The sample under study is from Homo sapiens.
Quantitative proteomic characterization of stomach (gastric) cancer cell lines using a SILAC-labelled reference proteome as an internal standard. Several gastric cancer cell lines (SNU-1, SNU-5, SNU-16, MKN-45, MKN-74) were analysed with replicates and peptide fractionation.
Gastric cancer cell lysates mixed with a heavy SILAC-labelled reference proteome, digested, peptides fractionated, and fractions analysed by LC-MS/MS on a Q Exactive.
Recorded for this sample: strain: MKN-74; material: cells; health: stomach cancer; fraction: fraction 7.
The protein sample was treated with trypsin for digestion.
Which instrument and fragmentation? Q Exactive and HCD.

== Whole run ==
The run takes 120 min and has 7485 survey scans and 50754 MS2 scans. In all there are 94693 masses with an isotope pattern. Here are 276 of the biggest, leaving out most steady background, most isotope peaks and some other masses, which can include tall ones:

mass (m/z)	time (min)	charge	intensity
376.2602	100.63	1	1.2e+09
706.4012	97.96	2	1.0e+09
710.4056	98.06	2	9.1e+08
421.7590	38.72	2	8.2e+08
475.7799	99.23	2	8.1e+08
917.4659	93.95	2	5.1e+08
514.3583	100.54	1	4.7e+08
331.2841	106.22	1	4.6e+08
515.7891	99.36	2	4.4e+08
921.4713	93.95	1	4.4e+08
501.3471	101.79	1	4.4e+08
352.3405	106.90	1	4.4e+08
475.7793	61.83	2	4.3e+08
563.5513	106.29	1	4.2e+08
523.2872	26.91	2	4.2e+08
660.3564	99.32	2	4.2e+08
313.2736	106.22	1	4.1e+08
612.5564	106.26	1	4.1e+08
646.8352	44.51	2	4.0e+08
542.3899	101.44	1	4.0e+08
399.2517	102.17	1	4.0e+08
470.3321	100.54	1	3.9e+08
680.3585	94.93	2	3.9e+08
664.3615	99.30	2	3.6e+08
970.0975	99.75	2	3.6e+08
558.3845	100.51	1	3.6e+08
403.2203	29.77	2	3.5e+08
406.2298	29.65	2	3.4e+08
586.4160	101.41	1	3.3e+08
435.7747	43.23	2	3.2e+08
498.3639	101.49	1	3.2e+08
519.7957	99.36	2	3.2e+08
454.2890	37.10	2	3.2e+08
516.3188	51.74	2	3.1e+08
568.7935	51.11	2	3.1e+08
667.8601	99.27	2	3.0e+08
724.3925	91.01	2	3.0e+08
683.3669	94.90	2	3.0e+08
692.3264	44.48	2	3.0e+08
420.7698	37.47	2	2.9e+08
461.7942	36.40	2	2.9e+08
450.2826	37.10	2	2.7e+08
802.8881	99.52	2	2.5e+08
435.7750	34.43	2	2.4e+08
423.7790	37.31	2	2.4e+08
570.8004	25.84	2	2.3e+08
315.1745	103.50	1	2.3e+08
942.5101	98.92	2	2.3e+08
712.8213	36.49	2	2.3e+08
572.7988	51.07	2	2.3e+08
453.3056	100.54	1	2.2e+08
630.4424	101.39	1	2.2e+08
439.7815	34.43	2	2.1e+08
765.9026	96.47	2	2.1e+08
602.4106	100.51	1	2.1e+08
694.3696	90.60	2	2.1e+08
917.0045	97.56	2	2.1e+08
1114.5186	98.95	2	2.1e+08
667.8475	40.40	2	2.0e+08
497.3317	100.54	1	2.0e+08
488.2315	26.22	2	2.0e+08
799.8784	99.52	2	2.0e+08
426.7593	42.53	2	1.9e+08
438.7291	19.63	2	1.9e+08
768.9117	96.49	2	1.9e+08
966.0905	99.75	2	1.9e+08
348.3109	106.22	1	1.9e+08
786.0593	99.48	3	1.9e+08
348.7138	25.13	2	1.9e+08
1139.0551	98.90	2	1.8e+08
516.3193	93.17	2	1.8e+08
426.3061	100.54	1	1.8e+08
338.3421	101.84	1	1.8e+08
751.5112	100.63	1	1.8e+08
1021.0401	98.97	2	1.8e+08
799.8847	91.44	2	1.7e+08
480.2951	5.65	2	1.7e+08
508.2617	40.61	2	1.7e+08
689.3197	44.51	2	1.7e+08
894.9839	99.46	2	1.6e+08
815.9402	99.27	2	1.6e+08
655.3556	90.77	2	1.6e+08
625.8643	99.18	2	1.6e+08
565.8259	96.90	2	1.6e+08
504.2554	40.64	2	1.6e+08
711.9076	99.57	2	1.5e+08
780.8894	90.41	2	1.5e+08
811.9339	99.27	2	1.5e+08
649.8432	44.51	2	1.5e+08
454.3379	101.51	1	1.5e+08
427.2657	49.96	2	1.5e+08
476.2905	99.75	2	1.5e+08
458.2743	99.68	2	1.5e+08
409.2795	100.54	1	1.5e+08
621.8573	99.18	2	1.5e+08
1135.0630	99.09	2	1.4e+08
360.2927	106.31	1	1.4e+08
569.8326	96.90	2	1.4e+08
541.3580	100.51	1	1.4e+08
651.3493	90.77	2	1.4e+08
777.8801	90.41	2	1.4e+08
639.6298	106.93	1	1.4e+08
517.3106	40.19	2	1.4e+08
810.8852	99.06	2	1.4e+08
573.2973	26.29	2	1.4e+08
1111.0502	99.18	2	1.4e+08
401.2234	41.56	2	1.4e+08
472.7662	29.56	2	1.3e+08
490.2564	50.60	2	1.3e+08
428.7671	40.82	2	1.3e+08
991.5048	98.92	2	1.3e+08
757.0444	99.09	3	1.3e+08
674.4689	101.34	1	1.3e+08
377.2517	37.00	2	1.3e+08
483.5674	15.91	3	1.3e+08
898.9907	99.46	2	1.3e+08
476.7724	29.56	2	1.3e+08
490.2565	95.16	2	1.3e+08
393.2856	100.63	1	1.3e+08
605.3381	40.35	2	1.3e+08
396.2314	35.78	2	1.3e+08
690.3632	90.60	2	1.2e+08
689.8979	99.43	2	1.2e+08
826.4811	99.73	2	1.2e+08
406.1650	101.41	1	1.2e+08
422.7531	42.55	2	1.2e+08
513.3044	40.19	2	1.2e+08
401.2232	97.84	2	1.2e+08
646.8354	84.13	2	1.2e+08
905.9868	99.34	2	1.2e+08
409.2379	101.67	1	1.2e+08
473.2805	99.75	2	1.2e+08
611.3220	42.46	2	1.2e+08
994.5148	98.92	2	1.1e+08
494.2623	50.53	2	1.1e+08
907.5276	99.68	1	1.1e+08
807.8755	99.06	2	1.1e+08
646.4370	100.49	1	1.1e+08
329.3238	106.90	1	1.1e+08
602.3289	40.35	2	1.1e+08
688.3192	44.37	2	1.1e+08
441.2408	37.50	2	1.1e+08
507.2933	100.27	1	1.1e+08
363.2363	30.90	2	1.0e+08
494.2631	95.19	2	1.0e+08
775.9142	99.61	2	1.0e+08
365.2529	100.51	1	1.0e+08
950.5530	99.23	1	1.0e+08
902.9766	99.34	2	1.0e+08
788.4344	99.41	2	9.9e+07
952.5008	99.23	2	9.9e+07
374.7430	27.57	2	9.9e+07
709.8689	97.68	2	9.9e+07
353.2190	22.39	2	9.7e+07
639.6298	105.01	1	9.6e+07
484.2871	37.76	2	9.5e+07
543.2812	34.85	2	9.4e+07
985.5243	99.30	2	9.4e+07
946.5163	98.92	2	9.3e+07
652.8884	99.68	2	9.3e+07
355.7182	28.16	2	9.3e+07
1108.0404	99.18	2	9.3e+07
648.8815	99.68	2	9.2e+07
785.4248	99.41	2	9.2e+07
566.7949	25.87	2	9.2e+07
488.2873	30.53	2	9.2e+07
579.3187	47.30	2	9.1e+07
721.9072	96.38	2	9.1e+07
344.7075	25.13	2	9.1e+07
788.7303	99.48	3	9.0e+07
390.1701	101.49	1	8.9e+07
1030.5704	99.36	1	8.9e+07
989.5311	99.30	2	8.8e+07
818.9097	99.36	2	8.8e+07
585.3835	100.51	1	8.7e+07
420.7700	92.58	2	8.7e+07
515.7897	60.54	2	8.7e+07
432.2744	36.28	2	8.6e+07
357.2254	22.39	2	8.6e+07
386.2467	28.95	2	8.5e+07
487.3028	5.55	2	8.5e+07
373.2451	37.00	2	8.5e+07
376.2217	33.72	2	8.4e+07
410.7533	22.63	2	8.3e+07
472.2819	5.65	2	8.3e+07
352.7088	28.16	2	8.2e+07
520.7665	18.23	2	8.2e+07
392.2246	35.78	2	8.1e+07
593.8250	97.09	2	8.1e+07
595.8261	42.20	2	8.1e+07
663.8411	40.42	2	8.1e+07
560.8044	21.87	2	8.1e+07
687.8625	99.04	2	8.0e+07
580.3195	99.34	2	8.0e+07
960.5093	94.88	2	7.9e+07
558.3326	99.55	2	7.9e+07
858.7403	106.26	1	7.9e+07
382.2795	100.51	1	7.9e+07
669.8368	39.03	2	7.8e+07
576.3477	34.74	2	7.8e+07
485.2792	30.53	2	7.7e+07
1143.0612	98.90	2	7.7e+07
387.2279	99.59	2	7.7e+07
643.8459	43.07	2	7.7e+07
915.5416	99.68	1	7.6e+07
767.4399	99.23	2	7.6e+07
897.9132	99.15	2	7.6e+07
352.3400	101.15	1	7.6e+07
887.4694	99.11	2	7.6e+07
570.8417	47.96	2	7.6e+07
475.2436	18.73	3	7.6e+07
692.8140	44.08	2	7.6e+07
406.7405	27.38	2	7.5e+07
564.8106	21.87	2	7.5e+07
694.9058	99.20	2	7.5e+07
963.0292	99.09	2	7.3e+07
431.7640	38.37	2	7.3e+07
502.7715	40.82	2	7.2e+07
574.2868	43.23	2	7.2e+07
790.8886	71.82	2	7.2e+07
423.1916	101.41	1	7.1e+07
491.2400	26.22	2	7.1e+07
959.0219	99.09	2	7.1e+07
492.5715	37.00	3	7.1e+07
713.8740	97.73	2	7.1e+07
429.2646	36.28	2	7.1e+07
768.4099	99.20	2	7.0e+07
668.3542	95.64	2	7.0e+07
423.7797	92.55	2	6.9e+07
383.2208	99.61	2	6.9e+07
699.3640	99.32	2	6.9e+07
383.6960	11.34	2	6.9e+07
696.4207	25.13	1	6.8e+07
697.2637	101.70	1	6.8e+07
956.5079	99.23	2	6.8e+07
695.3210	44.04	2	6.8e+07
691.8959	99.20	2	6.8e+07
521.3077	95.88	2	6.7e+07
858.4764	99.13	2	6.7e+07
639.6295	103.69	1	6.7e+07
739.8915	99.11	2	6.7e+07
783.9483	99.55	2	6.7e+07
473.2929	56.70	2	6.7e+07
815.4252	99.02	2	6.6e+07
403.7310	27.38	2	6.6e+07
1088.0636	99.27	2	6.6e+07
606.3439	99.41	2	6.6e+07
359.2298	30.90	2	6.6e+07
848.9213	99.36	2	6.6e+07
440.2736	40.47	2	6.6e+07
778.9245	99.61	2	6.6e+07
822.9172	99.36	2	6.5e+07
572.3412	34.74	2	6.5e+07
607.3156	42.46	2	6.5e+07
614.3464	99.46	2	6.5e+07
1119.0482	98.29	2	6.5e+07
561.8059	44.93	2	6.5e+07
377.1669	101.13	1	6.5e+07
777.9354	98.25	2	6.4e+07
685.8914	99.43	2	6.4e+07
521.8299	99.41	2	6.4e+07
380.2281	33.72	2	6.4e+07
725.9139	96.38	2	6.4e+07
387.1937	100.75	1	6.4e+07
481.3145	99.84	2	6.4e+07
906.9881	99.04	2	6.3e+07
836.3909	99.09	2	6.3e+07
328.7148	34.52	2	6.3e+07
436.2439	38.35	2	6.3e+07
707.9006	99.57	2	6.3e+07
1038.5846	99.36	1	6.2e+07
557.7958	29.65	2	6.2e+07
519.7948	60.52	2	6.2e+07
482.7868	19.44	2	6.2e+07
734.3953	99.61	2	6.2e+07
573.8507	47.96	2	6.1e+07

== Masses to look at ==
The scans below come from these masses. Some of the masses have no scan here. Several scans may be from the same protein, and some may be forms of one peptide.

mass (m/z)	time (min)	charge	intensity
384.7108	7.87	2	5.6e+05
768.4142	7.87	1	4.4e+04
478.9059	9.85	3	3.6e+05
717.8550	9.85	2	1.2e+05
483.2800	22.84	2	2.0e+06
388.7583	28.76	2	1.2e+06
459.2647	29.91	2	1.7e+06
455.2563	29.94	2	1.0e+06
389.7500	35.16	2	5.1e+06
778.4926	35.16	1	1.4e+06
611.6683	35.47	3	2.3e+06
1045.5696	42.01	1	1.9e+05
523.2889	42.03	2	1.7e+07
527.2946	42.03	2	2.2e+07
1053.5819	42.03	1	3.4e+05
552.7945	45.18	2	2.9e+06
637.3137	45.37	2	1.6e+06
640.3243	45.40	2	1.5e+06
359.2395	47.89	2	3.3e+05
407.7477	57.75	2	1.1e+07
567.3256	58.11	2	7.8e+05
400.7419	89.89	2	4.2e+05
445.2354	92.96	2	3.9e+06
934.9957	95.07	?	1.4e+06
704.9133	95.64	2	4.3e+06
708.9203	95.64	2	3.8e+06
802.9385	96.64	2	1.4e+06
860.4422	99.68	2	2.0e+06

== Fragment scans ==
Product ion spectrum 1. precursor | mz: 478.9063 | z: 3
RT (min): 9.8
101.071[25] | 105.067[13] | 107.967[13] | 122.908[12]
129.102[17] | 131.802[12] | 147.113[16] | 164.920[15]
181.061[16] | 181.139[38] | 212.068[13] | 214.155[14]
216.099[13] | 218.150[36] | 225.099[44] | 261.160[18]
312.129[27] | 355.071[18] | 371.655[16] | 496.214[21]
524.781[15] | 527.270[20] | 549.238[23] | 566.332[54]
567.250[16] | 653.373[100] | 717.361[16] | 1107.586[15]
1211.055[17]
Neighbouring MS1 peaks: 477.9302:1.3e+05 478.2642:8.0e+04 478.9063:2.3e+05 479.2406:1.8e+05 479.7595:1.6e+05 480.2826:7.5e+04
Leading candidate: SHSPSASQSGSQLR[+6.0201] (firm)
Annotated peaks:
101.07  immonium Q
181.14  y1+
216.10  SQ internal
225.10  b2+
312.13  b3+
496.21  b5+
549.24  b6-H2O+
566.33  y5+
567.25  b6+
653.37  y6+

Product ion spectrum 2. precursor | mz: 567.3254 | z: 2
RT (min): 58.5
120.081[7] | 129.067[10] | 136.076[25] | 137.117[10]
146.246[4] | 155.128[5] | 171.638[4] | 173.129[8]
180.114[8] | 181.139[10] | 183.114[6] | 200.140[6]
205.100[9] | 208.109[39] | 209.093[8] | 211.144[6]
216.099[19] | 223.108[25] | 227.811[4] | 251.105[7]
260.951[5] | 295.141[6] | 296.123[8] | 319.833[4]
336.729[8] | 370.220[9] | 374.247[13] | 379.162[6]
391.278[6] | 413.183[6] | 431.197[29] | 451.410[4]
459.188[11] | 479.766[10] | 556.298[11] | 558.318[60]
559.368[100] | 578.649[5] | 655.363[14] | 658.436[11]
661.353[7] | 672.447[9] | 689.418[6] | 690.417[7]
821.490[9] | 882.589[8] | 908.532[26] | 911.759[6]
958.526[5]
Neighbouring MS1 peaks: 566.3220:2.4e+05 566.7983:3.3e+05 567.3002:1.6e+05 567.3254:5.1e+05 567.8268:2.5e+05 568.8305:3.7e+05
Leading candidate: QPSYVPAPLR[+6.0201] (firm)
Annotated peaks:
136.08  immonium Y
181.14  y1+
208.11  b2-H2O+
209.09  b2-NH3+
211.14  PL internal
223.11  SY-CO internal
251.11  SY internal
295.14  b3-H2O+
296.12  b3-NH3+
374.25  y3-NH3+
391.28  y3+
459.19  b4-NH3+
558.32  p-H2O++
559.37  y5+
658.44  y6+
908.53  y8+

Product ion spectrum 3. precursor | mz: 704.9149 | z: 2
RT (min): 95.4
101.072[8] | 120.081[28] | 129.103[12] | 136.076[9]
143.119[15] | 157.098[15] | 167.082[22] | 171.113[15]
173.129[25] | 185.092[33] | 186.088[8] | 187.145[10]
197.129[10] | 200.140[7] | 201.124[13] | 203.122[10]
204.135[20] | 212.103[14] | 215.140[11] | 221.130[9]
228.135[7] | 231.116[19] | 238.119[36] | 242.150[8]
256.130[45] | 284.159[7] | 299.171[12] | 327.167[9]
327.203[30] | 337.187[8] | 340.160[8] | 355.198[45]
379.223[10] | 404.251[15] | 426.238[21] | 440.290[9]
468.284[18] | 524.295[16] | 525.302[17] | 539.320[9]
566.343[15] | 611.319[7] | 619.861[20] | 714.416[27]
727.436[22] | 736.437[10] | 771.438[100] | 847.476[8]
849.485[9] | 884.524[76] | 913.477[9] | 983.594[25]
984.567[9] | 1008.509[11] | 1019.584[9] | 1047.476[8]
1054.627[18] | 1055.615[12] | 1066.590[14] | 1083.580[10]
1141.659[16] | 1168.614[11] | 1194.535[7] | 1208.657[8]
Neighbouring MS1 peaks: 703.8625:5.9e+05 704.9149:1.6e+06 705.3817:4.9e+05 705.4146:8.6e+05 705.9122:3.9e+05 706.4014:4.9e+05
Leading candidate: VAPSAVLGPNVSIGK (firm)
Annotated peaks:
129.10  y1-H2O+
143.12  a2+
171.11  b2+
204.14  y2+
238.12  APS-H2O internal
256.13  APS internal
327.17  APSA internal
327.20  a4+
337.19  b4-H2O+
355.20  b4+
404.25  y4+
426.24  b5+
468.28  PSAVL internal
525.30  b6+
619.86  y13++
714.42  y7+
771.44  y8+
884.52  y9+
983.59  y10+
1054.63  y11+
1141.66  y12+

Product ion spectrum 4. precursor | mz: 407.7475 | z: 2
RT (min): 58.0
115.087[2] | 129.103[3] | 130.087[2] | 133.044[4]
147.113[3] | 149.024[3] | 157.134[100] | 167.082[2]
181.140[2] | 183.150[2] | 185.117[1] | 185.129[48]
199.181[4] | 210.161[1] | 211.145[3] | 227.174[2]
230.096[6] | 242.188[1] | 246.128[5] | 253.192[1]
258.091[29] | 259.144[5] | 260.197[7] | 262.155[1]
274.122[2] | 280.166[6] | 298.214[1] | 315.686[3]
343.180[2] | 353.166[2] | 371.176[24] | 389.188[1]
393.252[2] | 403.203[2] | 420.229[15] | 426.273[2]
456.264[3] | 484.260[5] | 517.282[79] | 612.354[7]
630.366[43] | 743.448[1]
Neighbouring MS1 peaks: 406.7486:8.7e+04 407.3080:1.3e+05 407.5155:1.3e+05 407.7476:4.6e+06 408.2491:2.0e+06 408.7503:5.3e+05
Leading candidate: ALLQVDR (tentative); or ALLGAFGR[+10.0083] (speculative)
More than one peptide fits the precursor and some of the fragments.
Annotated peaks, assuming the first:
157.13  a2+
185.13  b2+
259.14  y4++
298.21  b3+
315.69  y5++
426.27  b4+
517.28  y4+
612.35  y5-H2O+
630.37  y5+
743.45  y6+

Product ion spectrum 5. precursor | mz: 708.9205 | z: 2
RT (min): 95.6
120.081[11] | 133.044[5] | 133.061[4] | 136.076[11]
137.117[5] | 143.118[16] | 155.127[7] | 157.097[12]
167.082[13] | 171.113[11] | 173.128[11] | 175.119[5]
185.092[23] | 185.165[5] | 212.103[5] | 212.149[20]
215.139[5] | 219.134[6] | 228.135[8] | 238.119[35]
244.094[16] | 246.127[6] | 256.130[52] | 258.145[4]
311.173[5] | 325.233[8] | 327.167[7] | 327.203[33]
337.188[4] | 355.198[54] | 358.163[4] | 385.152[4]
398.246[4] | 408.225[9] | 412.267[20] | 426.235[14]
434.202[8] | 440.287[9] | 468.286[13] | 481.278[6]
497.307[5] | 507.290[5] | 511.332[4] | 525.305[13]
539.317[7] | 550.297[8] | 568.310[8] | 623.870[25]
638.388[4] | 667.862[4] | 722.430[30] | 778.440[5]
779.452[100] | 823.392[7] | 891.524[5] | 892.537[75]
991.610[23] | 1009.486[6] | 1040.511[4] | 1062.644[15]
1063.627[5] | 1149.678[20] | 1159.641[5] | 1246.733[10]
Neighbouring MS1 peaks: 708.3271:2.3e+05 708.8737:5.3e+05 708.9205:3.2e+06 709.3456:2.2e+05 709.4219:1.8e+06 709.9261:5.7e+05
Relative to scan 3, the neutral mass is about 8.01 Da heavier. Recurring here: that scan's b2+, b4+, b5+ and b6+. Shifted by that mass: scan 3's y2+ to 212.15, y4+ to 412.27, y7+ to 722.43, y8+ to 779.45, y9+ to 892.54.
Leading candidate: VAPSAVLGPNVSIGK[+8.0142] (firm)
Annotated peaks:
137.12  y1-H2O+
143.12  a2+
155.13  y1+
157.10  PS-CO internal
167.08  PS-H2O internal
171.11  b2+
185.09  PS internal
212.10  PN internal
212.15  y2+
238.12  APS-H2O internal
256.13  APS internal
258.15  SAV internal
311.17  PNV internal
325.23  y3+
327.17  APSA internal
327.20  a4+
337.19  b4-H2O+
355.20  b4+
408.23  b5-H2O+
412.27  y4+
426.24  b5+
468.29  PSAVL internal
497.31  a6+
507.29  b6-H2O+
511.33  y5+
525.31  b6+
568.31  PNVSIG internal
623.87  y13++
638.39  b7+
722.43  y7+
779.45  y8+
892.54  y9+
991.61  y10+
1062.64  y11+
1149.68  y12+
1246.73  y13+

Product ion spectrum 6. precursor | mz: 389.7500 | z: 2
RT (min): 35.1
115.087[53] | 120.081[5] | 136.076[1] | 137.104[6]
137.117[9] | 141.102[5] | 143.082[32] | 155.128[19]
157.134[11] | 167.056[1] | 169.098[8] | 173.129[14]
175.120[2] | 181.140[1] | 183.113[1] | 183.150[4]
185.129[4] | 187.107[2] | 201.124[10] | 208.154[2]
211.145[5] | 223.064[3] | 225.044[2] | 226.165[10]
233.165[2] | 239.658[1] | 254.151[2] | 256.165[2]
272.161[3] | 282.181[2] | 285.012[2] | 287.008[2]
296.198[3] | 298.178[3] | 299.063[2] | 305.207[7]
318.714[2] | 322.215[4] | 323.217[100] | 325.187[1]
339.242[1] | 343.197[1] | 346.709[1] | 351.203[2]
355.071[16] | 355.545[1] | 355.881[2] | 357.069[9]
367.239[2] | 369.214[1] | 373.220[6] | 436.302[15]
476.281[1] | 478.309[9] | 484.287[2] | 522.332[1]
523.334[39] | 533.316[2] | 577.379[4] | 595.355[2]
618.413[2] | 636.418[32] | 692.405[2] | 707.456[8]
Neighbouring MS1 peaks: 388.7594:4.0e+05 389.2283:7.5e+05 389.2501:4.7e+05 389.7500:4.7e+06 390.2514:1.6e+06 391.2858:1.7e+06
Leading candidate: AALSLPAK[+8.0142] (firm)
Annotated peaks:
115.09  a2+
137.12  y1-H2O+
141.10  PA-CO internal
143.08  b2+
155.13  y1+
157.13  AL-CO internal
169.10  PA internal
173.13  LS-CO internal
183.11  LS-H2O internal
183.15  LP-CO internal
185.13  AL internal
201.12  LS internal
208.15  y2-H2O+
211.15  LP internal
226.17  y2+
254.15  ALS-H2O internal
256.17  b3+
272.16  ALS internal
282.18  LPA internal
298.18  SLP internal
305.21  y3-H2O+
318.71  y6++
323.22  y3+
325.19  b4-H2O+
343.20  b4+
369.21  SLPA internal
436.30  y4+
523.33  y5+
618.41  y6-H2O+
636.42  y6+
707.46  y7+

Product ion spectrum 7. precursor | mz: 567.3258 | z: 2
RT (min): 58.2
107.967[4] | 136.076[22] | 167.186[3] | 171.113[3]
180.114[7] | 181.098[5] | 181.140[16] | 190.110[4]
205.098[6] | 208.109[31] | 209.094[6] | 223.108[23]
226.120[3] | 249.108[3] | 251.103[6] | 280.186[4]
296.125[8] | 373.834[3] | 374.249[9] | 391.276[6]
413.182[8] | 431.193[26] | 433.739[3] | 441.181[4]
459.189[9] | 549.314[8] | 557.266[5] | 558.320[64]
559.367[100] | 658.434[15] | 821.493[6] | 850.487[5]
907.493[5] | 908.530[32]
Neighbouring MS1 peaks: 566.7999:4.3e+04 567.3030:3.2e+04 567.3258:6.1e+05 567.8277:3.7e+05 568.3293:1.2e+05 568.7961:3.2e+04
Same precursor as scan 2 and at about the same time. Shared peaks include that scan's y1+, y3+, y5+, y6+ and y8+.
Leading candidate: QPSYVPAPLR[+6.0201] (firm)
Annotated peaks:
136.08  immonium Y
181.14  y1+
208.11  b2-H2O+
209.09  b2-NH3+
223.11  SY-CO internal
226.12  b2+
251.10  SY internal
280.19  y5++
296.13  b3-NH3+
374.25  y3-NH3+
391.28  y3+
459.19  b4-NH3+
557.27  b5-H2O+
558.32  p-H2O++
559.37  y5+
658.43  y6+
821.49  y7+
908.53  y8+

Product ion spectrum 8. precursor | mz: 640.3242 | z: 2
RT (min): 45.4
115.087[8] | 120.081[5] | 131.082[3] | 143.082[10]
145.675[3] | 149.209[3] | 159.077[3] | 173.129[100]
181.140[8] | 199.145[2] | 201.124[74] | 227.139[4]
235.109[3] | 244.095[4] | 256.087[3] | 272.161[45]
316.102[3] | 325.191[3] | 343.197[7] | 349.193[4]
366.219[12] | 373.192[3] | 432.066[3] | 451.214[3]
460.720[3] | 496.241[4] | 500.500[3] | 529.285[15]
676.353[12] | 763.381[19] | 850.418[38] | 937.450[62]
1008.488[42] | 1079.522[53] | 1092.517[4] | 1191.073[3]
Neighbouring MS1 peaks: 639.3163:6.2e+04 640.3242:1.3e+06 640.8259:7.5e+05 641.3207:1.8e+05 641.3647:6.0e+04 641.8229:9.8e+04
Leading candidate: SLAASSSFYGQR[+6.0201] (firm)
Annotated peaks:
115.09  AA-CO internal
120.08  immonium F
131.08  AS-CO internal
143.08  AA internal
159.08  AS internal
173.13  a2+
181.14  y1+
201.12  b2+
235.11  SF internal
272.16  b3+
325.19  b4-H2O+
343.20  b4+
349.19  y3-NH3+
366.22  y3+
373.19  y6-H2O++
460.72  y8-NH3++
529.29  y4+
676.35  y5+
763.38  y6+
850.42  y7+
937.45  y8+
1008.49  y9+
1079.52  y10+

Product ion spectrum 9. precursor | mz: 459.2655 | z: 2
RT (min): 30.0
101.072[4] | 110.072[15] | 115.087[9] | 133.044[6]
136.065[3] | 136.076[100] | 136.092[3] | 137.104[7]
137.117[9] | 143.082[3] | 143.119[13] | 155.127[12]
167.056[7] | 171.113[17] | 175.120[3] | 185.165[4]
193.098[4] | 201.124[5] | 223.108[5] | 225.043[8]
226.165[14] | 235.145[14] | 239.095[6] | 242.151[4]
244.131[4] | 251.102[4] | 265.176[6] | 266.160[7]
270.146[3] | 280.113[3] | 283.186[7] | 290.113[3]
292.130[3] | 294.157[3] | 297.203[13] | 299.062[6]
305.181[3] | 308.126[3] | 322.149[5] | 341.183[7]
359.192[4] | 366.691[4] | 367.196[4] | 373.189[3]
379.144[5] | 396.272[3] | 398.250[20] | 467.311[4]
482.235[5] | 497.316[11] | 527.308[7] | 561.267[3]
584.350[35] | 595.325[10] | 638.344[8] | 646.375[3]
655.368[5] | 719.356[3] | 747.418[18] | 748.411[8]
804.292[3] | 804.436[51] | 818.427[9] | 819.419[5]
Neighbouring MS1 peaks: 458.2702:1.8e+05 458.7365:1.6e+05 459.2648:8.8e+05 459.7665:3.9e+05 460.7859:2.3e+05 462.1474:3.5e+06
Leading candidate: LGYSVTAAK[+8.0142] (firm)
Annotated peaks:
115.09  AA-CO internal
136.08  immonium Y
137.12  y1-H2O+
143.08  AA internal
143.12  a2+
155.13  y1+
171.11  b2+
201.12  VT internal
223.11  YS-CO internal
226.17  y2+
244.13  TAA internal
251.10  YS internal
290.11  GYS-H2O internal
297.20  y3+
308.13  GYS internal
359.19  SVTA internal
398.25  y4+
497.32  y5+
584.35  y6+
747.42  y7+
804.44  y8+

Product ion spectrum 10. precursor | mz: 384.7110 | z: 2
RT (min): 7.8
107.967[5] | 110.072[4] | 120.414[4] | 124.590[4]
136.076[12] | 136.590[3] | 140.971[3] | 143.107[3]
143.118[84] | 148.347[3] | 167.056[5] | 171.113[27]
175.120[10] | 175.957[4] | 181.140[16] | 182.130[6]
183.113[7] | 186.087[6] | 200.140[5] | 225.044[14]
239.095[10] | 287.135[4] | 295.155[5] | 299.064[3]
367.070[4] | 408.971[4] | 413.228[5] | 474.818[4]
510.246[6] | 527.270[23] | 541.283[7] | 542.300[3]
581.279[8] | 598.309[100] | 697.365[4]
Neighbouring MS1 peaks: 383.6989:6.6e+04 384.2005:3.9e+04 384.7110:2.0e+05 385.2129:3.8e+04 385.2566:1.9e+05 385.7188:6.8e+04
Leading candidate: AVANTMR[+6.0201] (firm)
Annotated peaks:
143.12  a2+
171.11  b2+
181.14  y1+
186.09  AN internal
287.14  ANT internal
295.16  y2-NH3+
413.23  y3+
510.25  y4-NH3+
527.27  y4+
581.28  y5-NH3+
598.31  y5+

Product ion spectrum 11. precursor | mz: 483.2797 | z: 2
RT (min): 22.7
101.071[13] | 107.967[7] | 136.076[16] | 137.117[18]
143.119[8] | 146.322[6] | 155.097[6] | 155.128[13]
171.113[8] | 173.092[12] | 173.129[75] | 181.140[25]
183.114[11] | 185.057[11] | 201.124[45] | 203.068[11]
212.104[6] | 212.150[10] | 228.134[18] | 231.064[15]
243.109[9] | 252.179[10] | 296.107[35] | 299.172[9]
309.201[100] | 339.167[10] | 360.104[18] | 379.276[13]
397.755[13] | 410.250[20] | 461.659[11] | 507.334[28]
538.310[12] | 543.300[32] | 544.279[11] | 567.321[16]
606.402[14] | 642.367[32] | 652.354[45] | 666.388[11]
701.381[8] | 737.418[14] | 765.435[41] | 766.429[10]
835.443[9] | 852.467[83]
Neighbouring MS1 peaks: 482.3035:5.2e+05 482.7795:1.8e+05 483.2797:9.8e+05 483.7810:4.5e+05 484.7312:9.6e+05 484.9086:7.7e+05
Leading candidate: ISINQTPGK[+8.0142] (firm)
Annotated peaks:
101.07  immonium Q
137.12  y1-H2O+
155.13  y1+
173.13  a2+
183.11  b2-H2O+
201.12  b2+
212.15  y2+
228.13  IN internal
243.11  NQ internal
309.20  y3+
410.25  y4+
538.31  y5+
652.35  y6+
765.44  y7+
835.44  y8-NH3+
852.47  y8+

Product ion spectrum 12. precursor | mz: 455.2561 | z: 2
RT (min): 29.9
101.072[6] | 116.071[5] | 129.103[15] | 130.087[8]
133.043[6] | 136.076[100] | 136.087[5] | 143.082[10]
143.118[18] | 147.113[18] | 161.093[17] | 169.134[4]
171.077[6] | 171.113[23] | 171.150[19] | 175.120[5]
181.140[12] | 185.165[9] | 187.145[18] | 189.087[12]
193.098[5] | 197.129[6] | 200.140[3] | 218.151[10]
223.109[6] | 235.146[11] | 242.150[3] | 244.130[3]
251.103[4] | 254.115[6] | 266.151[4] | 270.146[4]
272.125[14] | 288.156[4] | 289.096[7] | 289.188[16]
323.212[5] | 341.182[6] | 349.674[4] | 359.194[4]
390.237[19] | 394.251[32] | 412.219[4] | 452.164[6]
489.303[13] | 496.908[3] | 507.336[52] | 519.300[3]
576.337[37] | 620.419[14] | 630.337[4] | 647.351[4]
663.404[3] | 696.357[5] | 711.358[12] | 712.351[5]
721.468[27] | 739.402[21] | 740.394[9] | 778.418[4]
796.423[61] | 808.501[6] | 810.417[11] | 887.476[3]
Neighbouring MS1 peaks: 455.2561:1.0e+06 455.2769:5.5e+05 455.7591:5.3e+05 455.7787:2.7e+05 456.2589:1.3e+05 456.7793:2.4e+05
Compared with scan 9, this peptide measures about 8.02 Da lighter. Recurring here: scan 9's b2+. Shifted by that mass: scan 9's y1+ to 147.11, y2+ to 218.15, y3+ to 289.19, y4+ to 390.24, y5+ to 489.30.
Leading candidate: LGYSVTAAK (firm)
Annotated peaks:
129.10  y1-H2O+
130.09  y1-NH3+
136.08  immonium Y
143.08  AA internal
143.12  a2+
147.11  y1+
171.11  b2+
200.14  y2-H2O+
218.15  y2+
223.11  YS-CO internal
244.13  TAA internal
251.10  YS internal
270.15  SVT-H2O internal
288.16  SVT internal
289.19  y3+
359.19  SVTA internal
390.24  y4+
489.30  y5+
576.34  y6+
739.40  y7+
778.42  y8-H2O+
796.42  y8+

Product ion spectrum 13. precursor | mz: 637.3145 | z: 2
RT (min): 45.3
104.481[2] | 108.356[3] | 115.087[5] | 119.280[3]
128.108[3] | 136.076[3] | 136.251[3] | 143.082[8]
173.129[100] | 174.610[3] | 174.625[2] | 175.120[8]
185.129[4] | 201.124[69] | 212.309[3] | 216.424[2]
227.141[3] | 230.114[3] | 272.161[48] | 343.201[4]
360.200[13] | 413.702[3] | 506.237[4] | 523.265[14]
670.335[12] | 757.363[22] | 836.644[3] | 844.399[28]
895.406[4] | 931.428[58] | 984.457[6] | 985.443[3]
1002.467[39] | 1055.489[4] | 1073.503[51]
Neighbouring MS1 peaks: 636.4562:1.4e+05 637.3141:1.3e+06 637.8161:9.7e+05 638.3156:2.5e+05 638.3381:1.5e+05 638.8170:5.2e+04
Compared with scan 8, this peptide measures about 6.02 Da lighter. The peaks in common include scan 8's b2+, b3+ and b4+. Moved by the same mass: that scan's y1+ to 175.12, y3+ to 360.20, y4+ to 523.27, y5+ to 670.34, y6+ to 757.36.
Leading candidate: SLAASSSFYGQR (firm)
Annotated peaks:
115.09  AA-CO internal
136.08  immonium Y
143.08  AA internal
173.13  a2+
175.12  y1+
185.13  LA internal
201.12  b2+
230.11  AAS internal
272.16  b3+
343.20  b4+
360.20  y3+
413.70  y7-H2O++
506.24  y4-NH3+
523.27  y4+
670.34  y5+
757.36  y6+
844.40  y7+
931.43  y8+
984.46  y9-H2O+
985.44  y9-NH3+
1002.47  y9+
1055.49  y10-H2O+
1073.50  y10+

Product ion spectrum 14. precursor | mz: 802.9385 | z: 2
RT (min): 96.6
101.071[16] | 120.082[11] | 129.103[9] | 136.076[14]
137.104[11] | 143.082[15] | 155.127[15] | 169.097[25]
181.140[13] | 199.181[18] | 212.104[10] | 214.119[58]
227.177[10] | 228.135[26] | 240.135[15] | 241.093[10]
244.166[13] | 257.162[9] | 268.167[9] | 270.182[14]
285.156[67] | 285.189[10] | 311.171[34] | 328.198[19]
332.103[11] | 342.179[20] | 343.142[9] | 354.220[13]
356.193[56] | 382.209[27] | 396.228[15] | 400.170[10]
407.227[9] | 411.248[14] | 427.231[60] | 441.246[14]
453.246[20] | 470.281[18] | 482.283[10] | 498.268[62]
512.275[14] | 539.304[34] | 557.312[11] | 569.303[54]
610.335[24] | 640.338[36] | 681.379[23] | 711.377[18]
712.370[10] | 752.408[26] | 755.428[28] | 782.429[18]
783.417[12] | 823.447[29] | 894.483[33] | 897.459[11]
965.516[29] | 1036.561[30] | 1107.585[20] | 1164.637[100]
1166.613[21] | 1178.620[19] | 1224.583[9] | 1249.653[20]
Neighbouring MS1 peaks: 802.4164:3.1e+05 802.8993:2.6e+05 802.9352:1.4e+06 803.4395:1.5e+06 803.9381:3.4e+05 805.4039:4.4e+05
Leading candidate: AAAAAAAAAAAAAAAGAGAGAK[+8.0142] (firm)
Annotated peaks:
143.08  b2+
155.13  y1+
214.12  b3+
257.16  a4+
285.16  b4+
328.20  a5+
354.22  y4+
356.19  b5+
411.25  y5+
427.23  b6+
482.28  y6+
498.27  b7+
539.30  y7+
569.30  b8+
610.34  y8+
640.34  b9+
681.38  y9+
711.38  b10+
752.41  y10+
782.43  b11+
823.45  y11+
894.48  y12+
965.52  y13+
1036.56  y14+
1107.59  y15+
1178.62  y16+
1249.65  y17+

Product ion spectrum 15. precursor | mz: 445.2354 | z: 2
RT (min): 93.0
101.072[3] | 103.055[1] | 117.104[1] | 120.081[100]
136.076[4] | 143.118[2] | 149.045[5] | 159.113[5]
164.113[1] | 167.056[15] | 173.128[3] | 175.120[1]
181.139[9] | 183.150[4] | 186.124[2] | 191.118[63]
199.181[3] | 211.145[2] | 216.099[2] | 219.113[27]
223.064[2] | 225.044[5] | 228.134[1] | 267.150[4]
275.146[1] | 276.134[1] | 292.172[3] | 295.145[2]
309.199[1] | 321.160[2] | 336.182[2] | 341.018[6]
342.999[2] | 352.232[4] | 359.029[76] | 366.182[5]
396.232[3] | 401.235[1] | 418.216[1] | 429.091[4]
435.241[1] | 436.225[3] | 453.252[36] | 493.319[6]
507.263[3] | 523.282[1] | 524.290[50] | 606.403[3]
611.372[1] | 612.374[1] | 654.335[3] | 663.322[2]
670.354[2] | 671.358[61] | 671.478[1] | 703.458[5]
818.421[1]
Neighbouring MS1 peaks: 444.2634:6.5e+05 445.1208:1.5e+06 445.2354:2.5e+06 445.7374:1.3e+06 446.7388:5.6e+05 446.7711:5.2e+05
Leading candidate: AFFAGSQR[+6.0201] (firm)
Annotated peaks:
101.07  immonium Q
120.08  immonium F
164.11  y1-NH3+
181.14  y1+
191.12  a2+
216.10  SQ internal
219.11  b2+
267.15  FF-CO internal
276.13  FAG internal
292.17  y2-NH3+
295.15  FF internal
309.20  y2+
336.18  y6++
366.18  b3+
396.23  y3+
435.24  y4-H2O+
453.25  y4+
507.26  y5-NH3+
524.29  y5+
654.34  y6-NH3+
671.36  y6+
818.42  y7+

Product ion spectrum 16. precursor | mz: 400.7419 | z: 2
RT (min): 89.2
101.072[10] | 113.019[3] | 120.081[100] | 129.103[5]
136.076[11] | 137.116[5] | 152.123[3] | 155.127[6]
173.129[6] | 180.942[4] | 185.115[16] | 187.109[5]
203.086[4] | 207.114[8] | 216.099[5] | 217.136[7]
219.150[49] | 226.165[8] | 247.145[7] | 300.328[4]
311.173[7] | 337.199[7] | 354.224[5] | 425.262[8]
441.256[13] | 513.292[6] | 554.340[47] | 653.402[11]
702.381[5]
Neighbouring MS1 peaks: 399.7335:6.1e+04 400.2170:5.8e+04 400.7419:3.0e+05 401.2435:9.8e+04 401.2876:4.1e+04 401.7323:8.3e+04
Leading candidate: FVLSQAK[+8.0142] (firm)
Annotated peaks:
101.07  immonium Q
120.08  immonium F
137.12  y1-H2O+
155.13  y1+
216.10  SQ internal
219.15  a2+
226.17  y2+
247.15  b2+
337.20  y3-NH3+
354.22  y3+
441.26  y4+
554.34  y5+
653.40  y6+

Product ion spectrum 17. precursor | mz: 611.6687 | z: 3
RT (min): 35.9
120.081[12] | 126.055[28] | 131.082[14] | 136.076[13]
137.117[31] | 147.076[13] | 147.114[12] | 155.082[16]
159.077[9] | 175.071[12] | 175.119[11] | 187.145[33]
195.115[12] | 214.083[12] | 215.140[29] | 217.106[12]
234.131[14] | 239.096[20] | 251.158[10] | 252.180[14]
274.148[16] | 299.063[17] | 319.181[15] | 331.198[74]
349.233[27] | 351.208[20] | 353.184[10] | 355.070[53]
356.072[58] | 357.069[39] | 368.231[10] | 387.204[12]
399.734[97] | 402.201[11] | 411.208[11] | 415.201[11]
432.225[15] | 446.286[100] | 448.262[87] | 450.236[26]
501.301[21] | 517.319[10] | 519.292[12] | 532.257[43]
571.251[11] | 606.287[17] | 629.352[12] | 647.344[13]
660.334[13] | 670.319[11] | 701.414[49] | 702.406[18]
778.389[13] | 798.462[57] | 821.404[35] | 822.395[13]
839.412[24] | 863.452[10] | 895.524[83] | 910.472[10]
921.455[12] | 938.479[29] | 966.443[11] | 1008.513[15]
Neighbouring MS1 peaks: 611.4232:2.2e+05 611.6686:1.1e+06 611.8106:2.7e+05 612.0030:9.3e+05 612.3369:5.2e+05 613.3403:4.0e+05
Leading candidate: NK[+8.0142]PGPYSSVPPPSAPPPK[+8.0142] (firm)
Annotated peaks:
131.08  SA-CO internal
136.08  immonium Y
137.12  y1-H2O+
147.08  SS-CO internal
155.08  PG internal
159.08  SA internal
175.07  SS internal
175.12  y3++
195.12  PP internal
234.13  b2-NH3+
251.16  b2+
252.18  y2+
349.23  y3+
351.21  y7++
353.18  PPSA internal
399.73  y8++
411.21  b8-H2O++
415.20  PGPY internal
446.29  y4+
448.26  y9++
450.24  PPPSA internal
517.32  y5+
647.34  b6-H2O+
701.41  y7+
798.46  y8+
821.40  b8-H2O+
822.40  b8-NH3+
839.41  b8+
895.52  y9+
921.46  b9-NH3+
938.48  b9+

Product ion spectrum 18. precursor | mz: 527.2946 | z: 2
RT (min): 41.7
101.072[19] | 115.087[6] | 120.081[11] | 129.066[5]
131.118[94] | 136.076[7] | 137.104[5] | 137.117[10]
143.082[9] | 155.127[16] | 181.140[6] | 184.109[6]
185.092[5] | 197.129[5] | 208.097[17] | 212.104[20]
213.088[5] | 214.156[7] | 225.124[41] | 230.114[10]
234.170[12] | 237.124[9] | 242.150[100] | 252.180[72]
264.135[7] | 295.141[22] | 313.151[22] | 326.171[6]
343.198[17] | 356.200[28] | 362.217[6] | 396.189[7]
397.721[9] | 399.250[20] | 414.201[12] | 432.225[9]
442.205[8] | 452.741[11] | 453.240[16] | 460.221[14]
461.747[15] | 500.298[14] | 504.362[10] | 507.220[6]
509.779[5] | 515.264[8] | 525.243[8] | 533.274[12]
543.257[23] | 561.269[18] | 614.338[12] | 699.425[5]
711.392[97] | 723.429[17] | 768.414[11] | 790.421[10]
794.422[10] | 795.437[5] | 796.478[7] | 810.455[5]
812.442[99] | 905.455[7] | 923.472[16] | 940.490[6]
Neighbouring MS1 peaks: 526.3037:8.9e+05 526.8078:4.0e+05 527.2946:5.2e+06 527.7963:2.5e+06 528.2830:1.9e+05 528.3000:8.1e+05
Leading candidate: LQTPNTFPK[+8.0142] (firm)
Annotated peaks:
101.07  immonium Q
120.08  immonium F
137.12  y1-H2O+
155.13  y1+
184.11  PN-CO internal
212.10  PN internal
214.16  a2+
225.12  b2-NH3+
230.11  QT internal
234.17  y2-H2O+
242.15  b2+
252.18  y2+
295.14  TPN-H2O internal
313.15  TPN internal
326.17  b3-NH3+
343.20  b3+
356.20  y6++
397.72  y7-H2O++
399.25  y3+
414.20  TPNT internal
460.22  PNTF internal
461.75  y8-H2O++
500.30  y4+
614.34  y5+
711.39  y6+
812.44  y7+
923.47  y8-NH3+

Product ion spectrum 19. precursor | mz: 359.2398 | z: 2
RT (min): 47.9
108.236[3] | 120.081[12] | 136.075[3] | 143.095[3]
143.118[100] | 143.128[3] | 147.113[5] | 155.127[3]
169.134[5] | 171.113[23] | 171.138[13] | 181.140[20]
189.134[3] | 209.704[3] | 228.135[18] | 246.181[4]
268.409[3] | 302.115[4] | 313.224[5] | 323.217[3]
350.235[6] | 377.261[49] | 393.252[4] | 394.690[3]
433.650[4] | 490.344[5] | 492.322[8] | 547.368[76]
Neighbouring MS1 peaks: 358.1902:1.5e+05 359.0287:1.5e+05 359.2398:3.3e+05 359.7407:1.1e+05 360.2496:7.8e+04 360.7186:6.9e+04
Leading candidate: GLGLPVR[+6.0201] (good)
Annotated peaks:
143.12  a2+
171.11  b2+
181.14  y1+
228.14  b3+
350.24  p-H2O++
377.26  y3+
490.34  y4+
547.37  y5+

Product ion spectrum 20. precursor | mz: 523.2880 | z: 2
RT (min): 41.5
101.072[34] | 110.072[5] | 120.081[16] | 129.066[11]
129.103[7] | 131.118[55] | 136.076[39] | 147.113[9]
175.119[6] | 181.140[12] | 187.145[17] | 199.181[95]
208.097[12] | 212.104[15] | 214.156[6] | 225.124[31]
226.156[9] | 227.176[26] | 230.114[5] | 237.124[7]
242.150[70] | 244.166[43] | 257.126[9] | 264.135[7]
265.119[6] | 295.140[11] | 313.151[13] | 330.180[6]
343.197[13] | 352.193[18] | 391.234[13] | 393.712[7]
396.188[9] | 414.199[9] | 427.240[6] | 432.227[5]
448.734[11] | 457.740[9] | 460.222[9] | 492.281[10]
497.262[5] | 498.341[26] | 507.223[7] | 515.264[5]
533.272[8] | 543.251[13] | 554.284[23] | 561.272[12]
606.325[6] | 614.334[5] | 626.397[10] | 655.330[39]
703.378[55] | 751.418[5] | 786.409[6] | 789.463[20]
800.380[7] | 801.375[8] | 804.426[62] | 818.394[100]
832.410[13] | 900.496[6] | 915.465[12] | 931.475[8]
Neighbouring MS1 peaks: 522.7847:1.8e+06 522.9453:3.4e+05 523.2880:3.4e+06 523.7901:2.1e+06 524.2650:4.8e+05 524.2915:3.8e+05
Compared with scan 18, the neutral mass is about 8.01 Da lighter. The peaks in common include that scan's b2+ and b3+. Shifted by that mass: that scan's y1+ to 147.11, y2+ to 244.17, y3+ to 391.23, y4+ to 492.28, y5+ to 606.33.
Leading candidate: LQTPNTFPK (firm)
Annotated peaks:
101.07  immonium Q
120.08  immonium F
129.10  y1-H2O+
147.11  y1+
214.16  a2+
225.12  b2-NH3+
226.16  y2-H2O+
242.15  b2+
244.17  y2+
295.14  TPN-H2O internal
313.15  TPN internal
343.20  b3+
352.19  y6++
391.23  y3+
393.71  y7-H2O++
414.20  TPNT internal
457.74  y8-H2O++
460.22  PNTF internal
492.28  y4+
606.33  y5+
703.38  y6+
786.41  y7-H2O+
804.43  y7+
915.47  y8-NH3+

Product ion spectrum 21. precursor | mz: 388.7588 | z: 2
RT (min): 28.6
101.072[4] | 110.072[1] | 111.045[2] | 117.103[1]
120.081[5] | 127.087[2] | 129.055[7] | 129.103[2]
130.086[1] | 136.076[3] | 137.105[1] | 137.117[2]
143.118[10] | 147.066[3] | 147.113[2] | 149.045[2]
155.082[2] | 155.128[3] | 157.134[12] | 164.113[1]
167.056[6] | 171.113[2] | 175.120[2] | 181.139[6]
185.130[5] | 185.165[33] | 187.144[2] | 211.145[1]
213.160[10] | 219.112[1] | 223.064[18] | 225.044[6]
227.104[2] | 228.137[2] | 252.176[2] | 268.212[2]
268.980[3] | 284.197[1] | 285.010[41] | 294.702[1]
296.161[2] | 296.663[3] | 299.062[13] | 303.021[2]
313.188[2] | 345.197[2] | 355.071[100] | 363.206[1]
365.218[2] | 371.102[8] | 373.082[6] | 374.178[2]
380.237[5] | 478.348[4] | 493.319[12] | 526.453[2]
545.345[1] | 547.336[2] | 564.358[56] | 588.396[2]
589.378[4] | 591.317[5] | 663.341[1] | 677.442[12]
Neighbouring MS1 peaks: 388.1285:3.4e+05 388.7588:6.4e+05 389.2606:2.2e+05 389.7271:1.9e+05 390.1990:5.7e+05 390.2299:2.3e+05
Leading candidate: VLALQAR[+6.0201] (firm)
Annotated peaks:
101.07  immonium Q
164.11  y1-NH3+
181.14  y1+
185.17  a2+
213.16  b2+
252.18  y2+
284.20  b3+
313.19  ALQ internal
363.21  y3-NH3+
380.24  y3+
493.32  y4+
547.34  y5-NH3+
564.36  y5+
677.44  y6+

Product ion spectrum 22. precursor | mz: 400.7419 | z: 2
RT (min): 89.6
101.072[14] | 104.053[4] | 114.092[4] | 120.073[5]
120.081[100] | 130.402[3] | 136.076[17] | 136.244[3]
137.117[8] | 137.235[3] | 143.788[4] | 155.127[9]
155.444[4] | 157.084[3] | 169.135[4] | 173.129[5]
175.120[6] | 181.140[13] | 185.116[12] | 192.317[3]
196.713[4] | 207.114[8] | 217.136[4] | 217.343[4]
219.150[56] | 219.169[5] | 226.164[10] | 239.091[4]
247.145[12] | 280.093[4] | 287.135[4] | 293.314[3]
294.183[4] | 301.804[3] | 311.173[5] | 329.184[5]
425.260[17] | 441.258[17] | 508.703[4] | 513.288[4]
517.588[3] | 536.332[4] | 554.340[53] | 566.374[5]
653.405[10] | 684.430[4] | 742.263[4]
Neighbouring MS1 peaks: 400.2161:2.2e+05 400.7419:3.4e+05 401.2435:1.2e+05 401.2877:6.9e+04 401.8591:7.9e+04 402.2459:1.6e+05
The same precursor as scan 16 and at about the same time. Shared peaks include that scan's b2+, y1+, y2+, y4+, y5+ and y6+.
Leading candidate: FVLSQAK[+8.0142] (firm)
Annotated peaks:
101.07  immonium Q
120.08  immonium F
137.12  y1-H2O+
155.13  y1+
219.15  a2+
226.16  y2+
247.15  b2+
287.14  SQA internal
311.17  LSQ-H2O internal
329.18  LSQ internal
441.26  y4+
536.33  y5-H2O+
554.34  y5+
653.41  y6+

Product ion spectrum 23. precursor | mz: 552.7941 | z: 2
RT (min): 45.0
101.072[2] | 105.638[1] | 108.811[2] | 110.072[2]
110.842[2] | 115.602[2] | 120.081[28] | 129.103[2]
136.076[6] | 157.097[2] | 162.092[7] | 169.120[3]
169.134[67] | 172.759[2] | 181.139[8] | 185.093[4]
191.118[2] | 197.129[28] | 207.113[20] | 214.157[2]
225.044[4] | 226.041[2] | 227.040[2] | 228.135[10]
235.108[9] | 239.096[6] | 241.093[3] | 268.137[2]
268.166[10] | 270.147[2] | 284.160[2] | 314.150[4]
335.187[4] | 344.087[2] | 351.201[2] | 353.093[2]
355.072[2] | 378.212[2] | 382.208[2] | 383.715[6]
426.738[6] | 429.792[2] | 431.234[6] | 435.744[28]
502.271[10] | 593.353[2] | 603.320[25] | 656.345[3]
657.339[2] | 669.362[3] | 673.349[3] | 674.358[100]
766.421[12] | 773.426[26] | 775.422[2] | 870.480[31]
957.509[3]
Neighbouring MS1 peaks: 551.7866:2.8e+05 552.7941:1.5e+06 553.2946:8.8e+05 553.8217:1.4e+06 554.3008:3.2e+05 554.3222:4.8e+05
Leading candidate: FSPVATASYR[+6.0201] (firm)
Annotated peaks:
120.08  immonium F
136.08  immonium Y
157.10  SP-CO internal
169.13  PV-CO internal
181.14  y1+
185.09  SP internal
197.13  PV internal
207.11  a2+
235.11  b2+
268.17  PVA internal
284.16  SPV internal
314.15  b3-H2O+
378.21  y7-H2O++
426.74  y8-H2O++
431.23  b4+
435.74  y8++
502.27  b5+
603.32  b6+
656.35  b7-H2O+
657.34  y6-NH3+
674.36  b7+
773.43  y7+
870.48  y8+
957.51  y9+

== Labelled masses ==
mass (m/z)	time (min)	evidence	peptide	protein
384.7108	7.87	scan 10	AVANTMR[+6.0201]	CCT5
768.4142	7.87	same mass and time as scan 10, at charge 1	AVANTMR[+6.0201]	CCT5
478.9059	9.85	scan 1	SHSPSASQSGSQLR[+6.0201]	LMO7
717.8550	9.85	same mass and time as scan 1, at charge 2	SHSPSASQSGSQLR[+6.0201]	LMO7
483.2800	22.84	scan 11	ISINQTPGK[+8.0142]	LMO7
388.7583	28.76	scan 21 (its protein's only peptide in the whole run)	VLALQAR[+6.0201]	SRPK1 (rests on one peptide)
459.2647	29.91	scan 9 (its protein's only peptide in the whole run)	LGYSVTAAK[+8.0142]	SFXN3 (rests on one peptide)
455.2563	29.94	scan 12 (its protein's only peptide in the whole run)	LGYSVTAAK	SFXN3 (rests on one peptide)
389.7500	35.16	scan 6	AALSLPAK[+8.0142]	NOLC1
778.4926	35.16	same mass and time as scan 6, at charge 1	AALSLPAK[+8.0142]	NOLC1
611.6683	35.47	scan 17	NK[+8.0142]PGPYSSVPPPSAPPPK[+8.0142]	NOLC1
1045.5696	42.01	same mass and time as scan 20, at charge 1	LQTPNTFPK	NOLC1
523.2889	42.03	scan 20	LQTPNTFPK	NOLC1
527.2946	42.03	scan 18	LQTPNTFPK[+8.0142]	NOLC1
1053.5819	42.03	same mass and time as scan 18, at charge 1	LQTPNTFPK[+8.0142]	NOLC1
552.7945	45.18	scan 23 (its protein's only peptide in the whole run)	FSPVATASYR[+6.0201]	POLR1C (rests on one peptide)
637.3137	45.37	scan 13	SLAASSSFYGQR	MOGS
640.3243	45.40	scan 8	SLAASSSFYGQR[+6.0201]	MOGS
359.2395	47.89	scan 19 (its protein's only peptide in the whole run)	GLGLPVR[+6.0201]	SLC19A1 (rests on one peptide)
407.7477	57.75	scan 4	ALLQVDR (uncertain)	-
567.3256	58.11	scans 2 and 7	QPSYVPAPLR[+6.0201]	LMO7
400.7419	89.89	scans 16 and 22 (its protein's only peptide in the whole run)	FVLSQAK[+8.0142]	TXNDC5 (rests on one peptide)
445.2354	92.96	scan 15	AFFAGSQR[+6.0201]	GANAB
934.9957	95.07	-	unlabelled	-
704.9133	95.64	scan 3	VAPSAVLGPNVSIGK	GMPPA
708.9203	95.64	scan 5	VAPSAVLGPNVSIGK[+8.0142]	GMPPA
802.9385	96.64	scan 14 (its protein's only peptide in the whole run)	AAAAAAAAAAAAAAAGAGAGAK[+8.0142]	SLC12A2 (rests on one peptide)
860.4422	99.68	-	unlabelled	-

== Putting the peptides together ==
- Scans 1, 2, 7 and 11: 3 peptides of LIM domain only protein 7 (LMO7, Q8WWI1). These scans cover residues 320-329, 1043-1051 and 1591-1604 of its 1683 residues.
- Scans 6, 17, 18 and 20: 3 peptides of Nucleolar and coiled-body phosphoprotein 1 (NOLC1, Q14978). These scans cover residues 284-301, 453-460 and 605-613 of its 699 residues.